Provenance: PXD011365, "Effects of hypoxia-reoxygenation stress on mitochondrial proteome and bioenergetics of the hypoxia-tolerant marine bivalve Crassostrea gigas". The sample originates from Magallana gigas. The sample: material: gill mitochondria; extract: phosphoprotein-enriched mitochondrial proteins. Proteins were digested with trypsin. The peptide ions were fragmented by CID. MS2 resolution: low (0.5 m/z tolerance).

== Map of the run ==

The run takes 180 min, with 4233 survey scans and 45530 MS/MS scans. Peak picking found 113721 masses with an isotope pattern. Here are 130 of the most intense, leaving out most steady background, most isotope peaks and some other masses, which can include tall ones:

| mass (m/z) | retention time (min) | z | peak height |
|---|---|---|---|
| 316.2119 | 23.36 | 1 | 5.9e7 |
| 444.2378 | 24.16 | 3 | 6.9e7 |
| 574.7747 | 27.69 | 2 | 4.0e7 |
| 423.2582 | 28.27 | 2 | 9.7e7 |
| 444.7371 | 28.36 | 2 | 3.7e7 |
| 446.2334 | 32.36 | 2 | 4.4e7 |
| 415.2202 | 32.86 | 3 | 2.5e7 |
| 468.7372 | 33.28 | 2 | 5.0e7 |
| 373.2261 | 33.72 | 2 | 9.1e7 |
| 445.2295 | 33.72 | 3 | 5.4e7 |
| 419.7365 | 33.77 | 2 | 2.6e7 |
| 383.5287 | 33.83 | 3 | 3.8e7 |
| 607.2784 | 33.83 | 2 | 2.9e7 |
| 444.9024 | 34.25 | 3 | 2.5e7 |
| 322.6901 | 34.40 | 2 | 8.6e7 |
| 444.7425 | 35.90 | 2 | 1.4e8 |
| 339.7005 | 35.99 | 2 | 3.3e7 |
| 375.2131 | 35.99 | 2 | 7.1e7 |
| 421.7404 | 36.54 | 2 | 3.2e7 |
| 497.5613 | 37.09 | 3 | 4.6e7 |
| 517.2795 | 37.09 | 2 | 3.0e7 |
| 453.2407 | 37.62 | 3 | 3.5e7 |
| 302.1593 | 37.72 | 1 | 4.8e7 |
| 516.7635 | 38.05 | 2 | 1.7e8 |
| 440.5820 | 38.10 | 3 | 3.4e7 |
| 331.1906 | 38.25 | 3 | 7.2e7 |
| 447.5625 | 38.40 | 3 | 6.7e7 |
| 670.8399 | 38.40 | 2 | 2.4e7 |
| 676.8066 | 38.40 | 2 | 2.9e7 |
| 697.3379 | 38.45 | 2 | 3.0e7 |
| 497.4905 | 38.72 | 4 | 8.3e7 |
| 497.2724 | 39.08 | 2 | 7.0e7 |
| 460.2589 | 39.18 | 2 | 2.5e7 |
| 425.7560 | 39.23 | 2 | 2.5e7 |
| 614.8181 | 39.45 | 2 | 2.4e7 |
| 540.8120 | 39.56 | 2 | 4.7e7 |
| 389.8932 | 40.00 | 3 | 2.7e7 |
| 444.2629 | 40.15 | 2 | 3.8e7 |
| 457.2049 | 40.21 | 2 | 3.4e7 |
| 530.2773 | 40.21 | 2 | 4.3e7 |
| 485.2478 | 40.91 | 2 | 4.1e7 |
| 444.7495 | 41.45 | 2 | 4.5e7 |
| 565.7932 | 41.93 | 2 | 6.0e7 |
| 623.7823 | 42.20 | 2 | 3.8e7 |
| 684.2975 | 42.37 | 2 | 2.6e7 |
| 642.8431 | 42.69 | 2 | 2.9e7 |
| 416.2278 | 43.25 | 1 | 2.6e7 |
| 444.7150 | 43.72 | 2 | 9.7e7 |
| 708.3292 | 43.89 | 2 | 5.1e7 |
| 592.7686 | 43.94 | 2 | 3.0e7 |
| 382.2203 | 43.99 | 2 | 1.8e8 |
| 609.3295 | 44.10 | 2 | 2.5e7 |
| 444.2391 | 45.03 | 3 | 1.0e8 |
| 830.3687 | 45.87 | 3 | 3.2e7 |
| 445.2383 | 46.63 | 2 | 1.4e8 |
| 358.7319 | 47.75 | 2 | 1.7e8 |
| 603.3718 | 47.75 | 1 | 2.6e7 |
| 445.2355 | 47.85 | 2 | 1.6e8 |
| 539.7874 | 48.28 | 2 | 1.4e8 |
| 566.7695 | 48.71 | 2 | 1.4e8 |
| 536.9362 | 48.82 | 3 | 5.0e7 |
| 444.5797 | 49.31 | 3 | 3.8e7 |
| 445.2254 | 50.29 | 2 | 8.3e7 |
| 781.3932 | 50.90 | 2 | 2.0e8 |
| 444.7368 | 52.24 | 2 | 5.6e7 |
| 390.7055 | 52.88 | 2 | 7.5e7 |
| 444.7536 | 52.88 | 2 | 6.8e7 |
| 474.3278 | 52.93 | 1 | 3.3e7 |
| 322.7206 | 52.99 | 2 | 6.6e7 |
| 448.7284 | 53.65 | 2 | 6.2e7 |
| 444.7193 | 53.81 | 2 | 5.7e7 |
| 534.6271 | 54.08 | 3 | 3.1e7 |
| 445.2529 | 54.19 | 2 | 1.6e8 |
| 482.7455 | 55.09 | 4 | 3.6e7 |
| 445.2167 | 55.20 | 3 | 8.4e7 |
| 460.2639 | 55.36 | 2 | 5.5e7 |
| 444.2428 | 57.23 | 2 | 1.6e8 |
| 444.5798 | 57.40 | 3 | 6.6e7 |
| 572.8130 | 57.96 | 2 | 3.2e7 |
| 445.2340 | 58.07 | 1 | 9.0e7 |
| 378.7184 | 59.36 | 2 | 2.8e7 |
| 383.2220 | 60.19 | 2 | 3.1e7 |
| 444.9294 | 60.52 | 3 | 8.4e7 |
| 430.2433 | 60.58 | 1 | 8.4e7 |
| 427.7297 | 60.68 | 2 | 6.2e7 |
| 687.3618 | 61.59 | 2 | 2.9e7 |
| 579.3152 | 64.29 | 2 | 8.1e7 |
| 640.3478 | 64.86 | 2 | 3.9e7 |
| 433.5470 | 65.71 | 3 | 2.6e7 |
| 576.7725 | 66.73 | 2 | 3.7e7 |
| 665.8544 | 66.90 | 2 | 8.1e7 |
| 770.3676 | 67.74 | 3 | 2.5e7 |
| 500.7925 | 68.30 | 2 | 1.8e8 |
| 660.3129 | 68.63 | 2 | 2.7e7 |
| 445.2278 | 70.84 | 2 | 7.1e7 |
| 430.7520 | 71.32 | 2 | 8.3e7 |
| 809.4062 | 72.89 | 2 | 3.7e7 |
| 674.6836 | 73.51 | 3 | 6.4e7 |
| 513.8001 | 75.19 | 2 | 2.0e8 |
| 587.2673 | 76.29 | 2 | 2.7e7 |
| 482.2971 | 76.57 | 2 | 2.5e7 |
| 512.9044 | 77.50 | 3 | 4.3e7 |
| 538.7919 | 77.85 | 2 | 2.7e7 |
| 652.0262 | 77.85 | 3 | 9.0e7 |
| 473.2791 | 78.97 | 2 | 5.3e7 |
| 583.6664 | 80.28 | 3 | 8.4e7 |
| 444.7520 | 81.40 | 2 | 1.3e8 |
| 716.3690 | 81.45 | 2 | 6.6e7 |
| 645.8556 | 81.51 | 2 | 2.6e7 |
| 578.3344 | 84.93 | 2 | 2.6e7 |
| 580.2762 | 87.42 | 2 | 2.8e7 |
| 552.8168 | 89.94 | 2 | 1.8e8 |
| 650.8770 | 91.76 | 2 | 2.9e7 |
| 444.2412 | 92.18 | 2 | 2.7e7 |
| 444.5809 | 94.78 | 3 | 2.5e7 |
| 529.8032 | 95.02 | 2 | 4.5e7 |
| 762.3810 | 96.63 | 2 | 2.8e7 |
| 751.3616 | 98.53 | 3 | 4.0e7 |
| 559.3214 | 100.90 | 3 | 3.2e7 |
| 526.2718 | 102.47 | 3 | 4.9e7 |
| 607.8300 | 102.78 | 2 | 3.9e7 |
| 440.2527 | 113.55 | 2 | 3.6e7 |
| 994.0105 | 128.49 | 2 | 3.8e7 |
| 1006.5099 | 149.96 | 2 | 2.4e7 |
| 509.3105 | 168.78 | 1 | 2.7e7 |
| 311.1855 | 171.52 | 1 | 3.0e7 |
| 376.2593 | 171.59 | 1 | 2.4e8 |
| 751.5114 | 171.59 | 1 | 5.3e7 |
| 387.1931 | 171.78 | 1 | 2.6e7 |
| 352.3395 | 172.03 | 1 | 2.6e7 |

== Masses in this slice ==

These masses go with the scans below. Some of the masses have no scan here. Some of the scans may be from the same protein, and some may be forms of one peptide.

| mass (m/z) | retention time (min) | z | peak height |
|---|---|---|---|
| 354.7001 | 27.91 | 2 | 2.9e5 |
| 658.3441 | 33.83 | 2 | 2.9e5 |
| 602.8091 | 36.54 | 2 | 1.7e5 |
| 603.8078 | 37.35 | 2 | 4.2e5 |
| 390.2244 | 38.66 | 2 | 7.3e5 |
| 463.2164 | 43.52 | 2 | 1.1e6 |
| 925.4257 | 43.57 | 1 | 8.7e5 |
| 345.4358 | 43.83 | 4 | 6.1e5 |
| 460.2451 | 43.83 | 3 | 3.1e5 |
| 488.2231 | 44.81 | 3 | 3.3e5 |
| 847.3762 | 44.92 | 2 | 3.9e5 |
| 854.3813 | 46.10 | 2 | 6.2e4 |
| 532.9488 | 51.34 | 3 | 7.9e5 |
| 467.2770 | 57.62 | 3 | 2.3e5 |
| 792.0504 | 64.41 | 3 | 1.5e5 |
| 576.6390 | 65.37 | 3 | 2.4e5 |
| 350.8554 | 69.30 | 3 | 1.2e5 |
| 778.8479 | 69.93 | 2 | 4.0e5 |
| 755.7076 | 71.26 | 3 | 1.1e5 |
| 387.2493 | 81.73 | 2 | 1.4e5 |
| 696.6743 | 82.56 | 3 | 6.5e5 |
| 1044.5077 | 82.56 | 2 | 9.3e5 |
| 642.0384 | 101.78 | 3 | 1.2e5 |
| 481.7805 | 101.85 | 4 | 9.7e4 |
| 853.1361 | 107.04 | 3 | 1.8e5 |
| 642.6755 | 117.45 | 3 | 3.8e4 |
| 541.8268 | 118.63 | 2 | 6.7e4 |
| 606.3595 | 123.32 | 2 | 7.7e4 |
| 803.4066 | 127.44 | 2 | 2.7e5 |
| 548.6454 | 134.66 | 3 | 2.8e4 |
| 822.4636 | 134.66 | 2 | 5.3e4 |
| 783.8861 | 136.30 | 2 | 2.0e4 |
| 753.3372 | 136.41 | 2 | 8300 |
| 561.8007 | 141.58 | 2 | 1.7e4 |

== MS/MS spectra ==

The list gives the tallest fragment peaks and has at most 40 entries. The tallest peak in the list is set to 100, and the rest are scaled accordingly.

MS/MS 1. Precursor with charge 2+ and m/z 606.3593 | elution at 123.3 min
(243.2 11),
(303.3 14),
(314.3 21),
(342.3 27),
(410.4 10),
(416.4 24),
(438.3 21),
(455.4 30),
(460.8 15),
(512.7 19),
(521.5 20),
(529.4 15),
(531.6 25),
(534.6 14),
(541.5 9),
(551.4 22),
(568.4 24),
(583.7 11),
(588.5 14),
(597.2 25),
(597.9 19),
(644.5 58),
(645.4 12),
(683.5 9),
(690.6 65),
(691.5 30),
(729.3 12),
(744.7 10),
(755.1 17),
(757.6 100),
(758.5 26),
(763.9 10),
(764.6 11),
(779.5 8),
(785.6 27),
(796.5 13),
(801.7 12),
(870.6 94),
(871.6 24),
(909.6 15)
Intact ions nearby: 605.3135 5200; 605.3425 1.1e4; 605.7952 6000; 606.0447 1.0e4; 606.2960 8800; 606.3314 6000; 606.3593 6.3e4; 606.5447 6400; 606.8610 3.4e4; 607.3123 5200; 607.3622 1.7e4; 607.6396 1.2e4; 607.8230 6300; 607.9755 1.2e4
Likeliest peptide: AGNVILDLIQR
How sure: near certain
Interpreted peaks: 243.2 (b3), 303.3 (y2), 314.3 (a4), 342.3 (b4), 416.4 (y3), 438.3 (b5-NH3), 455.4 (b5), 529.4 (y4), 551.4 (b6-NH3), 568.4 (b6), 644.5 (y5), 645.4 (y5 isotope), 683.5 (b7), 757.6 (y6), 758.5 (y6 isotope), 779.5 (b8-NH3), 796.5 (b8), 870.6 (y7), 871.6 (y7 isotope), 909.6 (b9)

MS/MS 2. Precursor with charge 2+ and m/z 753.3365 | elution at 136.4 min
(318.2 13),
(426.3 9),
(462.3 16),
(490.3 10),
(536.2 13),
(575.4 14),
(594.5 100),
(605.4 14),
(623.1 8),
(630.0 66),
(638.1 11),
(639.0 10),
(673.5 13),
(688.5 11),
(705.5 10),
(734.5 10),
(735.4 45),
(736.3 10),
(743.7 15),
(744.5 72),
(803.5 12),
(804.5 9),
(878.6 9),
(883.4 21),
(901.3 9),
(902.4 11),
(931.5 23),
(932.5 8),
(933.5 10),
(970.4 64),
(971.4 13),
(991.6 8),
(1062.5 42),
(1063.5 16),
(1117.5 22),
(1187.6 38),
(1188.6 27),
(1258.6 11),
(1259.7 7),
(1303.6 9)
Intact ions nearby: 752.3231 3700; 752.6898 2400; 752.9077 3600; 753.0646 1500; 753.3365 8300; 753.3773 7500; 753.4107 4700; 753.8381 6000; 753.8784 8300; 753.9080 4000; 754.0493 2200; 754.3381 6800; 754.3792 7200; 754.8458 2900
Likeliest peptide: AMDAFSMFDETIK
How sure: near certain
Interpreted peaks: 318.2 (b3), 490.3 (y4), 536.2 (b5), 605.4 (y5), 623.1 (b6), 744.5 (precursor-H2O++), 883.4 (y7), 901.3 (b8), 970.4 (y8), 971.4 (y8 isotope), 1117.5 (y9), 1188.6 (y10), 1303.6 (y11)

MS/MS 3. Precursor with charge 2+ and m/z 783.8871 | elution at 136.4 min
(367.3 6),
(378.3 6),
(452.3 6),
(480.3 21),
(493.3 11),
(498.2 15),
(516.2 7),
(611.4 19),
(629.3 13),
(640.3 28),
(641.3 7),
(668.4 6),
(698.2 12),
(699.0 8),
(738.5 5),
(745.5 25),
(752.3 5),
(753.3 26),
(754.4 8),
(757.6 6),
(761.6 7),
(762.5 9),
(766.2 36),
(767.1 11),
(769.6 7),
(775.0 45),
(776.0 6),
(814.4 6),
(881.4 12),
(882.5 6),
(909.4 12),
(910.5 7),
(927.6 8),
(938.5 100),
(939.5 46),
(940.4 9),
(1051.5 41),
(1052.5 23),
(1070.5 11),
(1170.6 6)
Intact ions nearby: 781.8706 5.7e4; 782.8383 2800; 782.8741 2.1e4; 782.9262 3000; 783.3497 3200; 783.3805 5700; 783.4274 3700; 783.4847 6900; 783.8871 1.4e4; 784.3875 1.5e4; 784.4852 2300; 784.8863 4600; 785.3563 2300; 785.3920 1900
Likeliest peptide: not identified

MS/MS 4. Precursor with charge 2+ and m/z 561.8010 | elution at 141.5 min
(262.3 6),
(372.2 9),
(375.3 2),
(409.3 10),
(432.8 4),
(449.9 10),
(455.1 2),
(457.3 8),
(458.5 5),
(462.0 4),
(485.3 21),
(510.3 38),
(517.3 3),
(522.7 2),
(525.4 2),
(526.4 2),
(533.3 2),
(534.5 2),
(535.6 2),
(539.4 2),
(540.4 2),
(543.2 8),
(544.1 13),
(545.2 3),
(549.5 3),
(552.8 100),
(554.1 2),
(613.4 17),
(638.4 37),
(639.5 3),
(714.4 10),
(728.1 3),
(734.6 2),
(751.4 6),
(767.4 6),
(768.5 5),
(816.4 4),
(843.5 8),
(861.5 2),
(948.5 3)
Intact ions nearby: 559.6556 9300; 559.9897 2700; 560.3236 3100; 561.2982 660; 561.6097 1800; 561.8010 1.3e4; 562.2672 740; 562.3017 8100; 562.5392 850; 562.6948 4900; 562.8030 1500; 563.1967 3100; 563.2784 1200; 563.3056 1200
Likeliest peptide: [Gln->pyro-Glu]-QLFLQTFSR
How sure: near certain
Interpreted peaks: 262.3 (y2), 372.2 (b3), 409.3 (y3), 449.9 (y7++), 457.3 (a4), 485.3 (b4), 510.3 (y4), 552.8 (precursor-H2O++), 613.4 (b5), 638.4 (y5), 639.5 (y5 isotope), 714.4 (b6), 751.4 (y6), 843.5 (b7-H2O), 861.5 (b7), 948.5 (b8)

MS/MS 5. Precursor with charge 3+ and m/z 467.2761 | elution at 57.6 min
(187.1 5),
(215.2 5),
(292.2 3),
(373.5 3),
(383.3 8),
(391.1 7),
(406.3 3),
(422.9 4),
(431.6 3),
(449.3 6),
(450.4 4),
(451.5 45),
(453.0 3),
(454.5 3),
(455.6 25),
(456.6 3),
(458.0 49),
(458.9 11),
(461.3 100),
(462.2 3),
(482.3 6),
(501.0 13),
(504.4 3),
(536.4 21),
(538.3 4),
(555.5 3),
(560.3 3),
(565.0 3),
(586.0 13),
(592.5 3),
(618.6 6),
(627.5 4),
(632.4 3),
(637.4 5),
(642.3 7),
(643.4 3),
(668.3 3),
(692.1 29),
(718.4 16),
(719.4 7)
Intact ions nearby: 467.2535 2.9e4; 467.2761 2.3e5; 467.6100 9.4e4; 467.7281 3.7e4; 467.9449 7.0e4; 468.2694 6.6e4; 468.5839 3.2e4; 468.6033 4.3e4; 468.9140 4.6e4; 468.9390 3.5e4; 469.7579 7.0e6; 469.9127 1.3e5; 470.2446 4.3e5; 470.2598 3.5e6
Likeliest peptide: QTVAVGVIKEVEK
How sure: near certain
Interpreted peaks: 373.5 (y6++), 422.9 (y7++), 451.5 (y8++), 461.3 (precursor-H2O+++), 501.0 (y9++), 536.4 (y10++), 586.0 (y11++), 632.4 (y5)

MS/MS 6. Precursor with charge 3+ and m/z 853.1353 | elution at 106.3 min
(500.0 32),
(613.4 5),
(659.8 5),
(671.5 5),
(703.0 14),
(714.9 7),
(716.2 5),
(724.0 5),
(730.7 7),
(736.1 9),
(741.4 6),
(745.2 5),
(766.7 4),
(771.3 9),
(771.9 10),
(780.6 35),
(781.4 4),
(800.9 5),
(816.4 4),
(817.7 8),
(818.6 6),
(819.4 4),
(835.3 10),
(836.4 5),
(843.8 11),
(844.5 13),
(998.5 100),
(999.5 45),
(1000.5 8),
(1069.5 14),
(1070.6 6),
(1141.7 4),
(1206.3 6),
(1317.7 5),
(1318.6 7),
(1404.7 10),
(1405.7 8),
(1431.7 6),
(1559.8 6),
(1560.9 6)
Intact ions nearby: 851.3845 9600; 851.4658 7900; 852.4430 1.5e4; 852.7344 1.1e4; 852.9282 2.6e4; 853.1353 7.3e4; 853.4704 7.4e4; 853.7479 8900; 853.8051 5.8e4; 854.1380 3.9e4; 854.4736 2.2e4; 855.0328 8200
Likeliest peptide: VETGIIKPGM[Oxidation]VVTFAPPNITTEVK
How sure: very likely
Interpreted peaks: 500.0 (y9++), 613.4 (b6), 659.8 (y12++), 671.5 (b13++), 736.1 (b14-H2O++), 741.4 (b7), 771.3 (b15-H2O++ or y22-H2O+++), 780.6 (b15++), 998.5 (y9), 999.5 (y9 isotope), 1069.5 (y10), 1070.6 (y10 isotope), 1141.7 (b11), 1206.3 (b23++), 1317.7 (y12), 1559.8 (b15), 1560.9 (b15 isotope)

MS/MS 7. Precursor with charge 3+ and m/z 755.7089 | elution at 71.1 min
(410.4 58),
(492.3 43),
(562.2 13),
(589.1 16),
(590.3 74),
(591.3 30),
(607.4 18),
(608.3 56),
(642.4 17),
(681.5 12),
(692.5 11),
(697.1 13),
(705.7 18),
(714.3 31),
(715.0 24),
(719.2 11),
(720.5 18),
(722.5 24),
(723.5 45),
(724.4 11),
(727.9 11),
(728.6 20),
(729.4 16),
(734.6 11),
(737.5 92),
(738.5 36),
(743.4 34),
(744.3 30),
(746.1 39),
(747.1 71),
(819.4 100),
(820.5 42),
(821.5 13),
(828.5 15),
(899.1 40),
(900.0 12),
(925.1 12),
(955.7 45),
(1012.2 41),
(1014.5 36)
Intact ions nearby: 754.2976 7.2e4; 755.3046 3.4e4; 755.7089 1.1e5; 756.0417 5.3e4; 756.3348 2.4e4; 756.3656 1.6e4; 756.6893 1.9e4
Likeliest peptide: QLIIGVNKM[Oxidation]DSTEPPYSEAR isolated at M+1
How sure: likely
Other contenders: Q[Deamidated]LIIGVNKM[Oxidation]DSTEPPYSEAR, long shot; QLIIGVN[Deamidated]KM[Oxidation]DSTEPPYSEAR, long shot
Interpreted peaks, assuming the first: 410.4 (y7++), 607.4 (b6-NH3 or y5-H2O), 608.3 (b11++), 720.5 (b7-H2O), 722.5 (y6), 723.5 (b13++), 819.4 (y7), 899.1 (y16++), 955.7 (y17++), 1012.2 (y18++)

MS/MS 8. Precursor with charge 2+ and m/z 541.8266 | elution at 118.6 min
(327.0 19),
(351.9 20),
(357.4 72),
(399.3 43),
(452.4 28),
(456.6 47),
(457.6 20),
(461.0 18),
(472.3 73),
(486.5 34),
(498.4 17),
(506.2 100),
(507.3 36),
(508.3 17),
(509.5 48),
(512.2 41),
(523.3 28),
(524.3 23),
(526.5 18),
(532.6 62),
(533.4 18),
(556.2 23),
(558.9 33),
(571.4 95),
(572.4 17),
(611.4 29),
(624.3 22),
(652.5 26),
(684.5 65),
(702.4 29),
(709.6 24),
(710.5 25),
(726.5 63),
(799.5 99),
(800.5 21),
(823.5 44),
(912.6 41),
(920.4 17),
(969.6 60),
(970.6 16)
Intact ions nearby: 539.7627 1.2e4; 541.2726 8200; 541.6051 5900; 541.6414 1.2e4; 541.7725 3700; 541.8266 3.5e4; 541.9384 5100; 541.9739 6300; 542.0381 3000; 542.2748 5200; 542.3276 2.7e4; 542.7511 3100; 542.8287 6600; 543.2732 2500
Likeliest peptide: IGLDLVDPLK
How sure: near certain
Interpreted peaks: 357.4 (y3), 399.3 (b4), 472.3 (y4), 512.2 (b5), 532.6 (precursor-H2O++), 571.4 (y5), 572.4 (y5 isotope), 611.4 (b6), 684.5 (y6), 726.5 (b7), 799.5 (y7), 800.5 (y7 isotope), 823.5 (b8), 912.6 (y8), 969.6 (y9), 970.6 (y9 isotope)

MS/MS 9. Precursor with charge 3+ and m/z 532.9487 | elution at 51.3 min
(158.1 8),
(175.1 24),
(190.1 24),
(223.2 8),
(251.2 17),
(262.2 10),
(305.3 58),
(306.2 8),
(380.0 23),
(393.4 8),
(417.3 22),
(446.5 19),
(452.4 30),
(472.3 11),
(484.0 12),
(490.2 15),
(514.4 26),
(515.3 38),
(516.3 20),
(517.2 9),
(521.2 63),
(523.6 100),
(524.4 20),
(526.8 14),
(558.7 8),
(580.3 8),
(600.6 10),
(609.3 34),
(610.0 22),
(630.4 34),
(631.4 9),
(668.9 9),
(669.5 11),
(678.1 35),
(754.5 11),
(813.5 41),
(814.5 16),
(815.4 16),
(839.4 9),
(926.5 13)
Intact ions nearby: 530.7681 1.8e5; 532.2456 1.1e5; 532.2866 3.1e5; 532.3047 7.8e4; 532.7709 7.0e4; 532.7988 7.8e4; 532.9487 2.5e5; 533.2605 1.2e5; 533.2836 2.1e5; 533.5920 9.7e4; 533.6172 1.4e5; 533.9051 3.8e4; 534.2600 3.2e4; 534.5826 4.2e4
Likeliest peptide: [Acetyl]-SLHTAATDKNVLER
How sure: near certain
Interpreted peaks: 158.1 (y1-NH3), 175.1 (y1), 380.0 (y6++), 417.3 (y3), 452.4 (y12+++), 490.2 (y13+++), 514.4 (y9-H2O++), 516.3 (y4), 523.6 (y9++), 558.7 (y10++), 609.3 (y11++), 630.4 (y5), 631.4 (y5 isotope), 668.9 (y12-H2O++), 678.1 (y12++), 839.4 (b8)

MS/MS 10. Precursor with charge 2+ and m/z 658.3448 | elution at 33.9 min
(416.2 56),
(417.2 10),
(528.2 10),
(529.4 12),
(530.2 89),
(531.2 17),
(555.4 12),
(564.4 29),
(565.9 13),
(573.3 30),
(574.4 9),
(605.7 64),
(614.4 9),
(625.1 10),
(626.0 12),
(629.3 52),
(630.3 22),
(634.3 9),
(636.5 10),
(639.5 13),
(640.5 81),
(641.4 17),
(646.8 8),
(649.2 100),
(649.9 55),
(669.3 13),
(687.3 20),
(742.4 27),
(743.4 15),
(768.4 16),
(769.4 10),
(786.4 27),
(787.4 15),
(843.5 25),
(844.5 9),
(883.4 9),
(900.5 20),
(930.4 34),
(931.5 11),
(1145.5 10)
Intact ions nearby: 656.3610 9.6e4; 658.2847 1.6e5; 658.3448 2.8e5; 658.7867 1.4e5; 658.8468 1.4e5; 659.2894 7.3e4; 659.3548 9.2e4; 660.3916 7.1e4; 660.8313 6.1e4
Likeliest peptide: VASQSTLVNPGDK
How sure: near certain
Interpreted peaks: 416.2 (y4), 417.2 (y4 isotope), 530.2 (y5), 531.2 (y5 isotope), 573.3 (y11++), 629.3 (y6), 630.3 (y6 isotope), 649.2 (precursor-H2O++), 669.3 (b7-H2O), 687.3 (b7), 742.4 (y7), 743.4 (y7 isotope), 768.4 (b8-H2O), 786.4 (b8), 787.4 (b8 isotope), 843.5 (y8), 844.5 (y8 isotope), 883.4 (b9-NH3), 900.5 (b9), 930.4 (y9), 931.5 (y9 isotope), 1145.5 (y11)

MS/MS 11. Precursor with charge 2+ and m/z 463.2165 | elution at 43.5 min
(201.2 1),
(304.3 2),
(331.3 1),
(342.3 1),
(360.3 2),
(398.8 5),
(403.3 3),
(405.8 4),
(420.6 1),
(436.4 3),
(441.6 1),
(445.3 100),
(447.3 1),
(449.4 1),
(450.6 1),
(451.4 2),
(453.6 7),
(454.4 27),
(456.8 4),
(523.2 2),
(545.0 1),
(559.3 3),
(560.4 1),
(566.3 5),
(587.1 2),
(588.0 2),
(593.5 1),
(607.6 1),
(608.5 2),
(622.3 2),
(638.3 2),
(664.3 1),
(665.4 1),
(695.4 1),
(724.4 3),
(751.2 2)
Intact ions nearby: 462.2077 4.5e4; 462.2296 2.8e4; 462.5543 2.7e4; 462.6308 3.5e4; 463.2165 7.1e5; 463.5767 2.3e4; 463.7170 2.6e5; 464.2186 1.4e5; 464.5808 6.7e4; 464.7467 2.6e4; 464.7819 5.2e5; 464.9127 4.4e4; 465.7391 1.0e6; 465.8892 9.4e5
Likeliest peptide: [Acetyl]-STEYVER
How sure: near certain
Interpreted peaks: 304.3 (y2), 360.3 (b3), 398.8 (y6++), 403.3 (y3), 454.4 (precursor-H2O++), 523.2 (b4), 566.3 (y4), 622.3 (b5)

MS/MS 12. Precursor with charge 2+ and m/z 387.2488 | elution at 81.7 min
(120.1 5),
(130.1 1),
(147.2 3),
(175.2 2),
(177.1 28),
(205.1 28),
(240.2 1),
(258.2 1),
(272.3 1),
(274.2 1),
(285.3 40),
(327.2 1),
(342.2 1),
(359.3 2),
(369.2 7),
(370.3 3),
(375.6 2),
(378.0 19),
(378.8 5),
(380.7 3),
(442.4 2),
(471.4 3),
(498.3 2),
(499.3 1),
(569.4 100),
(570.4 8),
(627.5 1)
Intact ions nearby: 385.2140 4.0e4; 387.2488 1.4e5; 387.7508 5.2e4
Likeliest peptide: GFPLLVK
How sure: very likely
Interpreted peaks: 120.1 (imm F), 147.2 (y1), 177.1 (a2), 205.1 (b2), 285.3 (y5++), 359.3 (y3), 378.0 (precursor-H2O++), 569.4 (y5), 570.4 (y5 isotope), 627.5 (b6)

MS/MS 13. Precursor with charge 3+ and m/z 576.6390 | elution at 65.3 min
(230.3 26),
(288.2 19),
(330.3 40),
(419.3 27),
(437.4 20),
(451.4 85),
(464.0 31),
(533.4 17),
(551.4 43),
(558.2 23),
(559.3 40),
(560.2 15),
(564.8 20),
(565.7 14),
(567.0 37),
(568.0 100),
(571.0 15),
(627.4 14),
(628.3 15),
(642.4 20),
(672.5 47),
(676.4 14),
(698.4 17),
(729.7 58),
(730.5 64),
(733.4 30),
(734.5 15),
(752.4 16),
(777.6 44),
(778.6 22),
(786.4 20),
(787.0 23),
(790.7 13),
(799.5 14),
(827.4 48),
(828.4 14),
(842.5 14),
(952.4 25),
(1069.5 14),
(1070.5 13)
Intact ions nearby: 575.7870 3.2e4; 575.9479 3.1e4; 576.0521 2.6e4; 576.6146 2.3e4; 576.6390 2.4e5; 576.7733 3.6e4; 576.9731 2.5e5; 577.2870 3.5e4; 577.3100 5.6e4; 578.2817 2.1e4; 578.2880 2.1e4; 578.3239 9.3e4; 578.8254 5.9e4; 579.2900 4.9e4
Likeliest peptide: IRDLEAELEAEQRR
How sure: near certain
Interpreted peaks: 230.3 (y3++), 330.3 (y5++), 451.4 (y7++), 551.4 (y9++), 627.4 (b5), 642.4 (y5-NH3), 672.5 (y11++), 698.4 (b6), 729.7 (y12++), 777.6 (b13++), 827.4 (b7), 828.4 (b7 isotope), 1069.5 (b9)

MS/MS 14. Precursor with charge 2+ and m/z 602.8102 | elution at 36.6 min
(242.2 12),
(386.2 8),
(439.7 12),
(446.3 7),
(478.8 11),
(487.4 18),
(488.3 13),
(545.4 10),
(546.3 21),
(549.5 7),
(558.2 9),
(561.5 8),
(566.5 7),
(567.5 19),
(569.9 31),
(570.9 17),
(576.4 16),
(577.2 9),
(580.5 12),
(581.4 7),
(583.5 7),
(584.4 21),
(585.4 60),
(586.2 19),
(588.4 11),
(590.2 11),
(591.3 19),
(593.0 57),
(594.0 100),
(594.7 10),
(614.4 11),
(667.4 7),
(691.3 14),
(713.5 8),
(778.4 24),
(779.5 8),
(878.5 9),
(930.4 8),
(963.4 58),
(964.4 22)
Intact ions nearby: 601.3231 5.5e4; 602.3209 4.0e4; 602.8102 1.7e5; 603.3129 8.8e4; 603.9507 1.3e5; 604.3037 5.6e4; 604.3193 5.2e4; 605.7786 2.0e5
Likeliest peptide: IQGQSGGMTIGR
How sure: near certain
Interpreted peaks: 242.2 (b2), 446.3 (y4), 546.3 (y11++), 594.0 (precursor-H2O++), 691.3 (y7), 778.4 (y8), 779.5 (y8 isotope), 963.4 (y10), 964.4 (y10 isotope)

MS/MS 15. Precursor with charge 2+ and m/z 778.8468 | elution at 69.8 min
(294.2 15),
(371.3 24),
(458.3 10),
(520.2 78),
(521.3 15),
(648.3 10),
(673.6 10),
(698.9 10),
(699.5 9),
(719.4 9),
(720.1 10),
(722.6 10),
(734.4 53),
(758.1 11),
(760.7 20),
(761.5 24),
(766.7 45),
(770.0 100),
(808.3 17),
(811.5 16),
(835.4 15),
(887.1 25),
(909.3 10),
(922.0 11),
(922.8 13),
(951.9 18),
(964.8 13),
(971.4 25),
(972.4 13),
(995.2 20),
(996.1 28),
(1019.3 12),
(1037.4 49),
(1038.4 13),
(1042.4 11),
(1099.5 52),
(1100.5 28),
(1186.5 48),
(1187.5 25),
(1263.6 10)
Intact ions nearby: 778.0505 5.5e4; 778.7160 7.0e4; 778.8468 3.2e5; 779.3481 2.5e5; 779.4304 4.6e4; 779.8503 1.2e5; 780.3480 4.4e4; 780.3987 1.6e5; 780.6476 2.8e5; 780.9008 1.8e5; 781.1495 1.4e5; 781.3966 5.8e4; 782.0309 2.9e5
Likeliest peptide: C[Carbamidomethyl]PLSGAC[Carbamidomethyl]YQPEFK
How sure: near certain
Interpreted peaks: 294.2 (y2), 371.3 (b3), 458.3 (b4), 520.2 (y4), 521.3 (y4 isotope), 648.3 (y5), 698.9 (y12++), 770.0 (precursor-H2O++), 811.5 (y6), 909.3 (b8), 971.4 (y7), 972.4 (y7 isotope), 1019.3 (b9-H2O), 1037.4 (b9), 1038.4 (b9 isotope), 1042.4 (y8), 1099.5 (y9), 1100.5 (y9 isotope), 1186.5 (y10), 1187.5 (y10 isotope), 1263.6 (b11)

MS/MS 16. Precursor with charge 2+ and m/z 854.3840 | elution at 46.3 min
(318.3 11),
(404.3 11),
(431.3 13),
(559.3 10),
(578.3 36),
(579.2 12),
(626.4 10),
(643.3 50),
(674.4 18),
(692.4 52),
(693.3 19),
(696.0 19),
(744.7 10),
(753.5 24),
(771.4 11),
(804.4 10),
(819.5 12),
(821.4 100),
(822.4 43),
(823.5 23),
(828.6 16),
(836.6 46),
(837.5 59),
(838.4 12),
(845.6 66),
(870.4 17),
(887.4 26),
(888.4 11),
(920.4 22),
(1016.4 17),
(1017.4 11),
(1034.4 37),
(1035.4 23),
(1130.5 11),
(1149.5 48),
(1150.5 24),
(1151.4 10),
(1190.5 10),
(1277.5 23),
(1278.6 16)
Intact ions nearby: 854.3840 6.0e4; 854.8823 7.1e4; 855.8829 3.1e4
Likeliest peptide: TTDLQDNVENC[Propionamide]QTR
How sure: very likely
Interpreted peaks: 404.3 (y3), 431.3 (b4), 559.3 (b5), 578.3 (y4), 579.2 (y4 isotope), 674.4 (b6), 692.4 (y5), 693.3 (y5 isotope), 696.0 (y11++), 753.5 (y12++), 821.4 (y6), 822.4 (y6 isotope), 845.6 (precursor-H2O++), 870.4 (b8-NH3), 887.4 (b8), 888.4 (b8 isotope), 920.4 (y7), 1016.4 (b9), 1034.4 (y8), 1035.4 (y8 isotope), 1130.5 (b10), 1149.5 (y9), 1150.5 (y9 isotope), 1277.5 (y10), 1278.6 (y10 isotope)

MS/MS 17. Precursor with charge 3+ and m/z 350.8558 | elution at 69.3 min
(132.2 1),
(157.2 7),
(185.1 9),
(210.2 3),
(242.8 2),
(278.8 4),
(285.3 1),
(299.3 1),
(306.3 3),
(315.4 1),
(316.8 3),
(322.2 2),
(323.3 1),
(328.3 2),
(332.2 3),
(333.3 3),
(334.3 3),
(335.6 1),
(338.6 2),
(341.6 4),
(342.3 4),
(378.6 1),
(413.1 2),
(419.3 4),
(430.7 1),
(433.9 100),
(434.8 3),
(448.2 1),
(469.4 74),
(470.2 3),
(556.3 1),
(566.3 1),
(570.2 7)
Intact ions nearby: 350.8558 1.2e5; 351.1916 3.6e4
Likeliest peptide: IAYFHPFR
How sure: very likely
Interpreted peaks: 185.1 (b2), 210.2 (y3++), 278.8 (y4++), 316.8 (b5++), 419.3 (y3), 433.9 (y6++), 469.4 (y7++)

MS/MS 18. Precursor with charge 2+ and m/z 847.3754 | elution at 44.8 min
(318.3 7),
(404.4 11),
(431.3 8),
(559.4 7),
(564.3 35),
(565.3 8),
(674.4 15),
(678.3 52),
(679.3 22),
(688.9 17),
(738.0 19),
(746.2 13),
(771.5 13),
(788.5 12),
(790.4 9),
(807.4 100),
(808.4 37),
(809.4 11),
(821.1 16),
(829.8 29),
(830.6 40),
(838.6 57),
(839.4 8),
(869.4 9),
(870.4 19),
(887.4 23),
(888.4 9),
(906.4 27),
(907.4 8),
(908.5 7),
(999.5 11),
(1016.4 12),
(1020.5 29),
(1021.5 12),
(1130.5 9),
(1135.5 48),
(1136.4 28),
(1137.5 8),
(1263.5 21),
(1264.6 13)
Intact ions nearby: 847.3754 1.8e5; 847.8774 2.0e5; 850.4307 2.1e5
Against scan 16, this peptide measures about 14.02 Da lighter. Recurring here: scan 16's b4, b5, b6, b8, b9 and b10. Moved by the same mass: that scan's y4 to 564.3, y5 to 678.3, y6 to 807.4, y7 to 906.4, y8 to 1020.5.
Likeliest peptide: TTDLQDNVENC[Carbamidomethyl]QTR
How sure: near certain
Interpreted peaks: 318.3 (b3), 431.3 (b4), 559.4 (b5), 564.3 (y4), 565.3 (y4 isotope), 674.4 (b6), 678.3 (y5), 679.3 (y5 isotope), 688.9 (y11++), 790.4 (y6-NH3), 807.4 (y6), 808.4 (y6 isotope), 838.6 (precursor-H2O++), 869.4 (b8-H2O), 870.4 (b8-NH3), 887.4 (b8), 906.4 (y7), 907.4 (y7 isotope), 999.5 (b9-NH3), 1016.4 (b9), 1020.5 (y8), 1021.5 (y8 isotope), 1130.5 (b10), 1135.5 (y9), 1136.4 (y9 isotope), 1263.5 (y10), 1264.6 (y10 isotope)

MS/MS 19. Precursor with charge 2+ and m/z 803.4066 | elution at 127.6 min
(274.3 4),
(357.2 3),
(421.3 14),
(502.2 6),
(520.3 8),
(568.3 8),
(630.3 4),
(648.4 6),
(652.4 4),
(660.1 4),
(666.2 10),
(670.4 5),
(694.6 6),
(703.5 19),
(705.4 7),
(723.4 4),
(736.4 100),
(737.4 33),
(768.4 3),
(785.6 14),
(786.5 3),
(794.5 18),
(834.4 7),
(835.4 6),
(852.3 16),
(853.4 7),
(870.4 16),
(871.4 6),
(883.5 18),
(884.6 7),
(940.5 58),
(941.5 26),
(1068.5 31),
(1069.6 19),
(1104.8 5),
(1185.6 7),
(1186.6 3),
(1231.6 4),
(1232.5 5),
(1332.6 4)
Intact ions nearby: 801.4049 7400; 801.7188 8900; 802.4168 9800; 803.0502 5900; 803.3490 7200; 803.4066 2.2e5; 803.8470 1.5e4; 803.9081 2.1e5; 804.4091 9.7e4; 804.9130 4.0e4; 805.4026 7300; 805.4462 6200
Likeliest peptide: no peptide assigned

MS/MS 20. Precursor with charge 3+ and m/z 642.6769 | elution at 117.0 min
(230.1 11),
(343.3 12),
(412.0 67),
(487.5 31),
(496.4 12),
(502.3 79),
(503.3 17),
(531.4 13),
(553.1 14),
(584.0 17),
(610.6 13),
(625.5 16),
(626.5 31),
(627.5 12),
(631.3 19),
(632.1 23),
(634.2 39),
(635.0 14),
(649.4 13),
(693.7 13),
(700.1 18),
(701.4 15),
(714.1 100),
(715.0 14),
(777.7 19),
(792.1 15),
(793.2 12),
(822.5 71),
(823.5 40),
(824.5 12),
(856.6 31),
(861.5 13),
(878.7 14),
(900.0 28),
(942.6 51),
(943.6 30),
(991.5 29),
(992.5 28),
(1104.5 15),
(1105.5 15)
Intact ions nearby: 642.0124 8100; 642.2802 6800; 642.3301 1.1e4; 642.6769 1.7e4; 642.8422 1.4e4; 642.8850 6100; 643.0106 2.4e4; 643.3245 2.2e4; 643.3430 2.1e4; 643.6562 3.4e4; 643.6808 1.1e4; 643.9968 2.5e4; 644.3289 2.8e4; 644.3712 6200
Likeliest peptide: unidentified

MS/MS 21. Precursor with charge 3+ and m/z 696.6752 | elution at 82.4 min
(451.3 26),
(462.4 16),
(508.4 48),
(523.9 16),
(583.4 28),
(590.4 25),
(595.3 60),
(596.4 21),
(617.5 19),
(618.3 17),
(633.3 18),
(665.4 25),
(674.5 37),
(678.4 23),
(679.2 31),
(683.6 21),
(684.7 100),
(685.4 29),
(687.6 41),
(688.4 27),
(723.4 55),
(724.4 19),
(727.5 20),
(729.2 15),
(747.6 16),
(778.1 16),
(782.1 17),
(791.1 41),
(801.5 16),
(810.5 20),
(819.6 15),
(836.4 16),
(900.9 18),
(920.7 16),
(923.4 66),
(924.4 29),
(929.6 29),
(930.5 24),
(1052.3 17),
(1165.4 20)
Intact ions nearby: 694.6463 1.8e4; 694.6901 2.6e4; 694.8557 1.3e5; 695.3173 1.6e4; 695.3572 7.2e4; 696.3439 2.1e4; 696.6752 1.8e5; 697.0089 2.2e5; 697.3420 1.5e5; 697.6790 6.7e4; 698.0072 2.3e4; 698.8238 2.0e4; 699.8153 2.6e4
Likeliest peptide: TETTTTSTGDGISLQSGYLR
How sure: near certain
Interpreted peaks: 451.3 (y3), 462.4 (y8++), 508.4 (y4), 583.4 (b12++), 595.3 (y5), 596.4 (y5 isotope), 633.3 (y12++), 674.5 (b14-H2O++), 683.6 (b14++ or y13++), 723.4 (y6), 724.4 (y6 isotope), 727.5 (y14++), 747.6 (b15++), 778.1 (y15++), 791.1 (b16++), 810.5 (b17-H2O++), 819.6 (b17++ or y16-H2O++), 836.4 (y7), 900.9 (b18++), 923.4 (y8), 924.4 (y8 isotope), 929.6 (y18++), 1052.3 (b11), 1165.4 (b12)

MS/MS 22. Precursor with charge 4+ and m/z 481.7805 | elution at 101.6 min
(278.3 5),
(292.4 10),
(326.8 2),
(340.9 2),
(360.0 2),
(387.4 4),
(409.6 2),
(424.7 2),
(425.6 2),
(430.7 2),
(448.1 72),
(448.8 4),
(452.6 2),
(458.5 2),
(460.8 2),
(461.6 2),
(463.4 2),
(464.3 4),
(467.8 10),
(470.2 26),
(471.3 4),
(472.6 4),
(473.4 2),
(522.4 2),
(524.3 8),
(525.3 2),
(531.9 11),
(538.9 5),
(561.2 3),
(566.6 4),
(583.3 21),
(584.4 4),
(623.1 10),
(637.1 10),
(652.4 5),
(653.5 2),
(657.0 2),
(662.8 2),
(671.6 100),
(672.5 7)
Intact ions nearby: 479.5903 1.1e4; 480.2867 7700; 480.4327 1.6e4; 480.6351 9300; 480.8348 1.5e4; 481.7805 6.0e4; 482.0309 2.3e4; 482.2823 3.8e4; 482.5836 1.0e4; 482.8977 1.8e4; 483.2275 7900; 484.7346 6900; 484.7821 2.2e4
Likeliest peptide: RPTDLPLRLPLQDVYK
How sure: near certain
Interpreted peaks: 292.4 (b5++), 448.1 (y11+++), 467.8 (b12+++), 470.2 (b4), 471.3 (b4 isotope), 524.3 (y4), 525.3 (y4 isotope), 531.9 (b9++), 583.3 (b5), 584.4 (b5 isotope), 623.1 (y10++), 637.1 (b11++), 652.4 (y5), 653.5 (y5 isotope), 671.6 (y11++)

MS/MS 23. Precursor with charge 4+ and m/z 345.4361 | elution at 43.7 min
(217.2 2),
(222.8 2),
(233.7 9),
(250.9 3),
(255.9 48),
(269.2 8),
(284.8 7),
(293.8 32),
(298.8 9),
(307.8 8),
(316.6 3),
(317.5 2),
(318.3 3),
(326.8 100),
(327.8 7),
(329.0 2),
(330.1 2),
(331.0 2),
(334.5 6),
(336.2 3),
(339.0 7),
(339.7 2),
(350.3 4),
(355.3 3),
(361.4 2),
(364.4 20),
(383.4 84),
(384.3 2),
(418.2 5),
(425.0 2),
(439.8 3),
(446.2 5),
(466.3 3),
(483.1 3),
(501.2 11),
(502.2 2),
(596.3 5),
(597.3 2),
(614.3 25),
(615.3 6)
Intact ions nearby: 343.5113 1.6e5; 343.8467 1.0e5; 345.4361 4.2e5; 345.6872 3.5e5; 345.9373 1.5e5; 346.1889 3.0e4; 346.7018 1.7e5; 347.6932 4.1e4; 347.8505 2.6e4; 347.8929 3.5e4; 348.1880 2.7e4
Likeliest peptide: YHVTIIDAPGHR
How sure: very likely
Interpreted peaks: 233.7 (y4++), 255.9 (y7+++), 269.2 (y5++), 293.8 (y8+++), 298.8 (b5-H2O++), 307.8 (b5++), 326.8 (y6++), 364.4 (b6++), 383.4 (y7++), 439.8 (y8++), 466.3 (y4), 501.2 (b4), 502.2 (b4 isotope), 596.3 (b5-H2O), 597.3 (b5-H2O isotope), 614.3 (b5), 615.3 (b5 isotope)

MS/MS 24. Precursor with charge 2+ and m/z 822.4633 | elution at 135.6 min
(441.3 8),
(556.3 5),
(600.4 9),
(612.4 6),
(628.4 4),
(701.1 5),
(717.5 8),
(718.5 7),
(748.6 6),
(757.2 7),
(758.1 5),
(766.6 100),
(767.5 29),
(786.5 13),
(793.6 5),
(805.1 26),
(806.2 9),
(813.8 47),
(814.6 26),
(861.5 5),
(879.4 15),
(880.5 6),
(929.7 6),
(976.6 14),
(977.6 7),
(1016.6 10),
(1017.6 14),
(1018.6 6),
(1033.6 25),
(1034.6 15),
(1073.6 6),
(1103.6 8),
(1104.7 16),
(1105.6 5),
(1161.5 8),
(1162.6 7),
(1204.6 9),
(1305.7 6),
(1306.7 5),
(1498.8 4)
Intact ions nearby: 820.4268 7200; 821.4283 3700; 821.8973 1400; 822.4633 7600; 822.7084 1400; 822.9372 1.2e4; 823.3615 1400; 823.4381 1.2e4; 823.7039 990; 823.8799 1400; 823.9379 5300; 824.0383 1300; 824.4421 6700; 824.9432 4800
Likeliest peptide: QVAELSSLVDQLTIK
How sure: very likely
Interpreted peaks: 600.4 (a6), 628.4 (b6), 717.5 (y6), 813.8 (precursor-H2O++), 929.7 (y8), 1016.6 (y9), 1103.6 (y10), 1498.8 (y14-NH3)

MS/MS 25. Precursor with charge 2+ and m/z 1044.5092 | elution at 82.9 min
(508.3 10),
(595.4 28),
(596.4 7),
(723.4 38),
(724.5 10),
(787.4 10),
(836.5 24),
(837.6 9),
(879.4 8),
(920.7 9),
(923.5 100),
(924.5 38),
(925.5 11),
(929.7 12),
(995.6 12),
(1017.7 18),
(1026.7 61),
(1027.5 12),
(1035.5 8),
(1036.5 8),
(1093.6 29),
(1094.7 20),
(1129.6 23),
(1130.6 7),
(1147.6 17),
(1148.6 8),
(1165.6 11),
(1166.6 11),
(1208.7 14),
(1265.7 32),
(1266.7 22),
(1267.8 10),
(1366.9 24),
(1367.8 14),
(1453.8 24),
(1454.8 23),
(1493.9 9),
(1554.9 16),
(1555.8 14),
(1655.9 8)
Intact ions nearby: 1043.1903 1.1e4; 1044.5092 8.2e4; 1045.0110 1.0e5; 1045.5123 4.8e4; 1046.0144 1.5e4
The same neutral mass as scan 21, in a different charge state. Shared peaks include scan 21's b12, y4, y5, y6, y7, y8 and y18++.
Likeliest peptide: TETTTTSTGDGISLQSGYLR
How sure: near certain
Interpreted peaks: 508.3 (y4), 595.4 (y5), 596.4 (y5 isotope), 723.4 (y6), 724.5 (y6 isotope), 836.5 (y7), 837.6 (y7 isotope), 920.7 (y18-H2O++), 923.5 (y8), 924.5 (y8 isotope), 929.7 (y18++), 995.6 (b10), 1035.5 (precursor-H2O++), 1093.6 (y10), 1094.7 (y10 isotope), 1147.6 (b12-H2O), 1148.6 (b12-H2O isotope), 1165.6 (b12), 1208.7 (y11), 1265.7 (y12), 1266.7 (y12 isotope), 1366.9 (y13), 1367.8 (y13 isotope), 1453.8 (y14), 1454.8 (y14 isotope), 1493.9 (b15), 1554.9 (y15), 1555.8 (y15 isotope), 1655.9 (y16)

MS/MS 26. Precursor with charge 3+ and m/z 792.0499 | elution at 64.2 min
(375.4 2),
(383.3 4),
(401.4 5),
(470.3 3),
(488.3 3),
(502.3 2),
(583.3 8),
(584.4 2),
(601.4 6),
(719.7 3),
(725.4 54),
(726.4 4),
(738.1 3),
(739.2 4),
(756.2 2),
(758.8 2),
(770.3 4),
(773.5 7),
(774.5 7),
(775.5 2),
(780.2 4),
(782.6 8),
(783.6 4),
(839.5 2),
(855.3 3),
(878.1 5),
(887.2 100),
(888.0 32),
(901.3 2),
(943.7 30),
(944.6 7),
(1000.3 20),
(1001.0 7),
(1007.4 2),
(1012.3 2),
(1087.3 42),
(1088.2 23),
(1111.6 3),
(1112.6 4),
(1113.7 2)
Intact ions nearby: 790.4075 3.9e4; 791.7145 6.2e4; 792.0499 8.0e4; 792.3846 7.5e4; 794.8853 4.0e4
Likeliest peptide: unknown

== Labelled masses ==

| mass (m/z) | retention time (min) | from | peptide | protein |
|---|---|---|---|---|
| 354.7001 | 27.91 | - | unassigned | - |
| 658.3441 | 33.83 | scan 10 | VASQSTLVNPGDK | Ig-like domain-containing protein (A0A8W8MCK3) |
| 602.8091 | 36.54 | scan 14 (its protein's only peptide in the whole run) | IQGQSGGMTIGR | Uncharacterized protein (K1PCN1) (rests on one peptide) |
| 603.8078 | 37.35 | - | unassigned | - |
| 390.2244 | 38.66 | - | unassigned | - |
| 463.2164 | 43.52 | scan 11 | [Acetyl]-STEYVER | MARVEL domain-containing protein (A0A8W8K661) |
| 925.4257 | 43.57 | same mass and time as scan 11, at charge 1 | [Acetyl]-STEYVER | MARVEL domain-containing protein (A0A8W8K661) |
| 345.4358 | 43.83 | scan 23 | YHVTIIDAPGHR | EF1-alpha |
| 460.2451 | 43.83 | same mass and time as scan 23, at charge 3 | YHVTIIDAPGHR | EF1-alpha |
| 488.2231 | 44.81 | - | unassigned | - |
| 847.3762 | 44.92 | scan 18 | TTDLQDNVENC[Carbamidomethyl]QTR | Transmembrane and coiled-coil domains protein 1 (A0A8W8N8B8) |
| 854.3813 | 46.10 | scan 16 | TTDLQDNVENC[Propionamide]QTR | Transmembrane and coiled-coil domains protein 1 (A0A8W8N8B8) |
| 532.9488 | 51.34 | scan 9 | [Acetyl]-SLHTAATDKNVLER | Glutamine synthetase (K1R0H0) |
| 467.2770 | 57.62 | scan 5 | QTVAVGVIKEVEK | EF1-alpha |
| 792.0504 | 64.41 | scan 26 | unassigned | - |
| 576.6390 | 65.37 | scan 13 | IRDLEAELEAEQRR | Paramyosin (A0A8W8KVL6) |
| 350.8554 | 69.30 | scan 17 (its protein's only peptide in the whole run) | IAYFHPFR | Phosphatidic acid phosphatase type 2/haloperoxidase domain-containing protein (A0A8W8IAB5) (rests on one peptide) |
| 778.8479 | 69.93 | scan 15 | C[Carbamidomethyl]PLSGAC[Carbamidomethyl]YQPEFK | Coatomer subunit alpha (A0A8W8N1H7) |
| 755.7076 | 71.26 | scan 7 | QLIIGVNKM[Oxidation]DSTEPPYSEAR isolated at M+1 (uncertain) | EF1-alpha, if the peptide is right |
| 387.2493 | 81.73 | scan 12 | GFPLLVK | Cation-dependent mannose-6-phosphate receptor (K1PHQ2) |
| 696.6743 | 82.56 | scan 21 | TETTTTSTGDGISLQSGYLR | MARVEL domain-containing protein (A0A8W8K661) |
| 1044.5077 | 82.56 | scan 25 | TETTTTSTGDGISLQSGYLR | MARVEL domain-containing protein (A0A8W8K661) |
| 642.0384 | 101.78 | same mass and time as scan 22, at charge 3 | RPTDLPLRLPLQDVYK | EF1-alpha |
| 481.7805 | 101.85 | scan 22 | RPTDLPLRLPLQDVYK | EF1-alpha |
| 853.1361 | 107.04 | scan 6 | VETGIIKPGM[Oxidation]VVTFAPPNITTEVK | EF1-alpha |
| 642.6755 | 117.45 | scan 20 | unassigned | - |
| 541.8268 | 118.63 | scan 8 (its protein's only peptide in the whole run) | IGLDLVDPLK | V-type proton ATPase subunit C (K1Q6F7) (rests on one peptide) |
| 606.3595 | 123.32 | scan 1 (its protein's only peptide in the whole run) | AGNVILDLIQR | non-specific serine/threonine protein kinase (K1REH2) (rests on one peptide) |
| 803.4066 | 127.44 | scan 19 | unassigned | - |
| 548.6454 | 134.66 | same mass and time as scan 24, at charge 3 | QVAELSSLVDQLTIK | Paramyosin (A0A8W8KVL6) |
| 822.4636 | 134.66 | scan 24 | QVAELSSLVDQLTIK | Paramyosin (A0A8W8KVL6) |
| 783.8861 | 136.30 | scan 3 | unassigned | - |
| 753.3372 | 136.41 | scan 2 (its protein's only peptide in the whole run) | AMDAFSMFDETIK | Uncharacterized protein C1orf43 (K1QJU9) (rests on one peptide) |
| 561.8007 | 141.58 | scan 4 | [Gln->pyro-Glu]-QLFLQTFSR | Coatomer subunit alpha (A0A8W8N1H7) |

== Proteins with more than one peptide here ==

- Scans 4 and 15: 2 peptides of Coatomer subunit alpha (A0A8W8N1H7, Magallana gigas). These scans cover residues 972-980 and 1200-1212 of its 1239 residues.
- Scans 5, 6, 22 and 23: 4 peptides of Elongation factor 1-alpha (EF1-alpha, Q75W48, Magallana gigas). These scans cover residues 85-96, 240-255, 267-290 and 431-443 of its 462 residues. Scan 7 may belong here too.
- Scans 11, 21 and 25: 2 peptides of MARVEL domain-containing protein (A0A8W8K661, Magallana gigas). These scans cover residues 2-28 of its 183 residues.
- Scans 13 and 24: 2 peptides of Paramyosin (A0A8W8KVL6, Magallana gigas). These scans cover residues 65-78 and 106-120 of its 184 residues.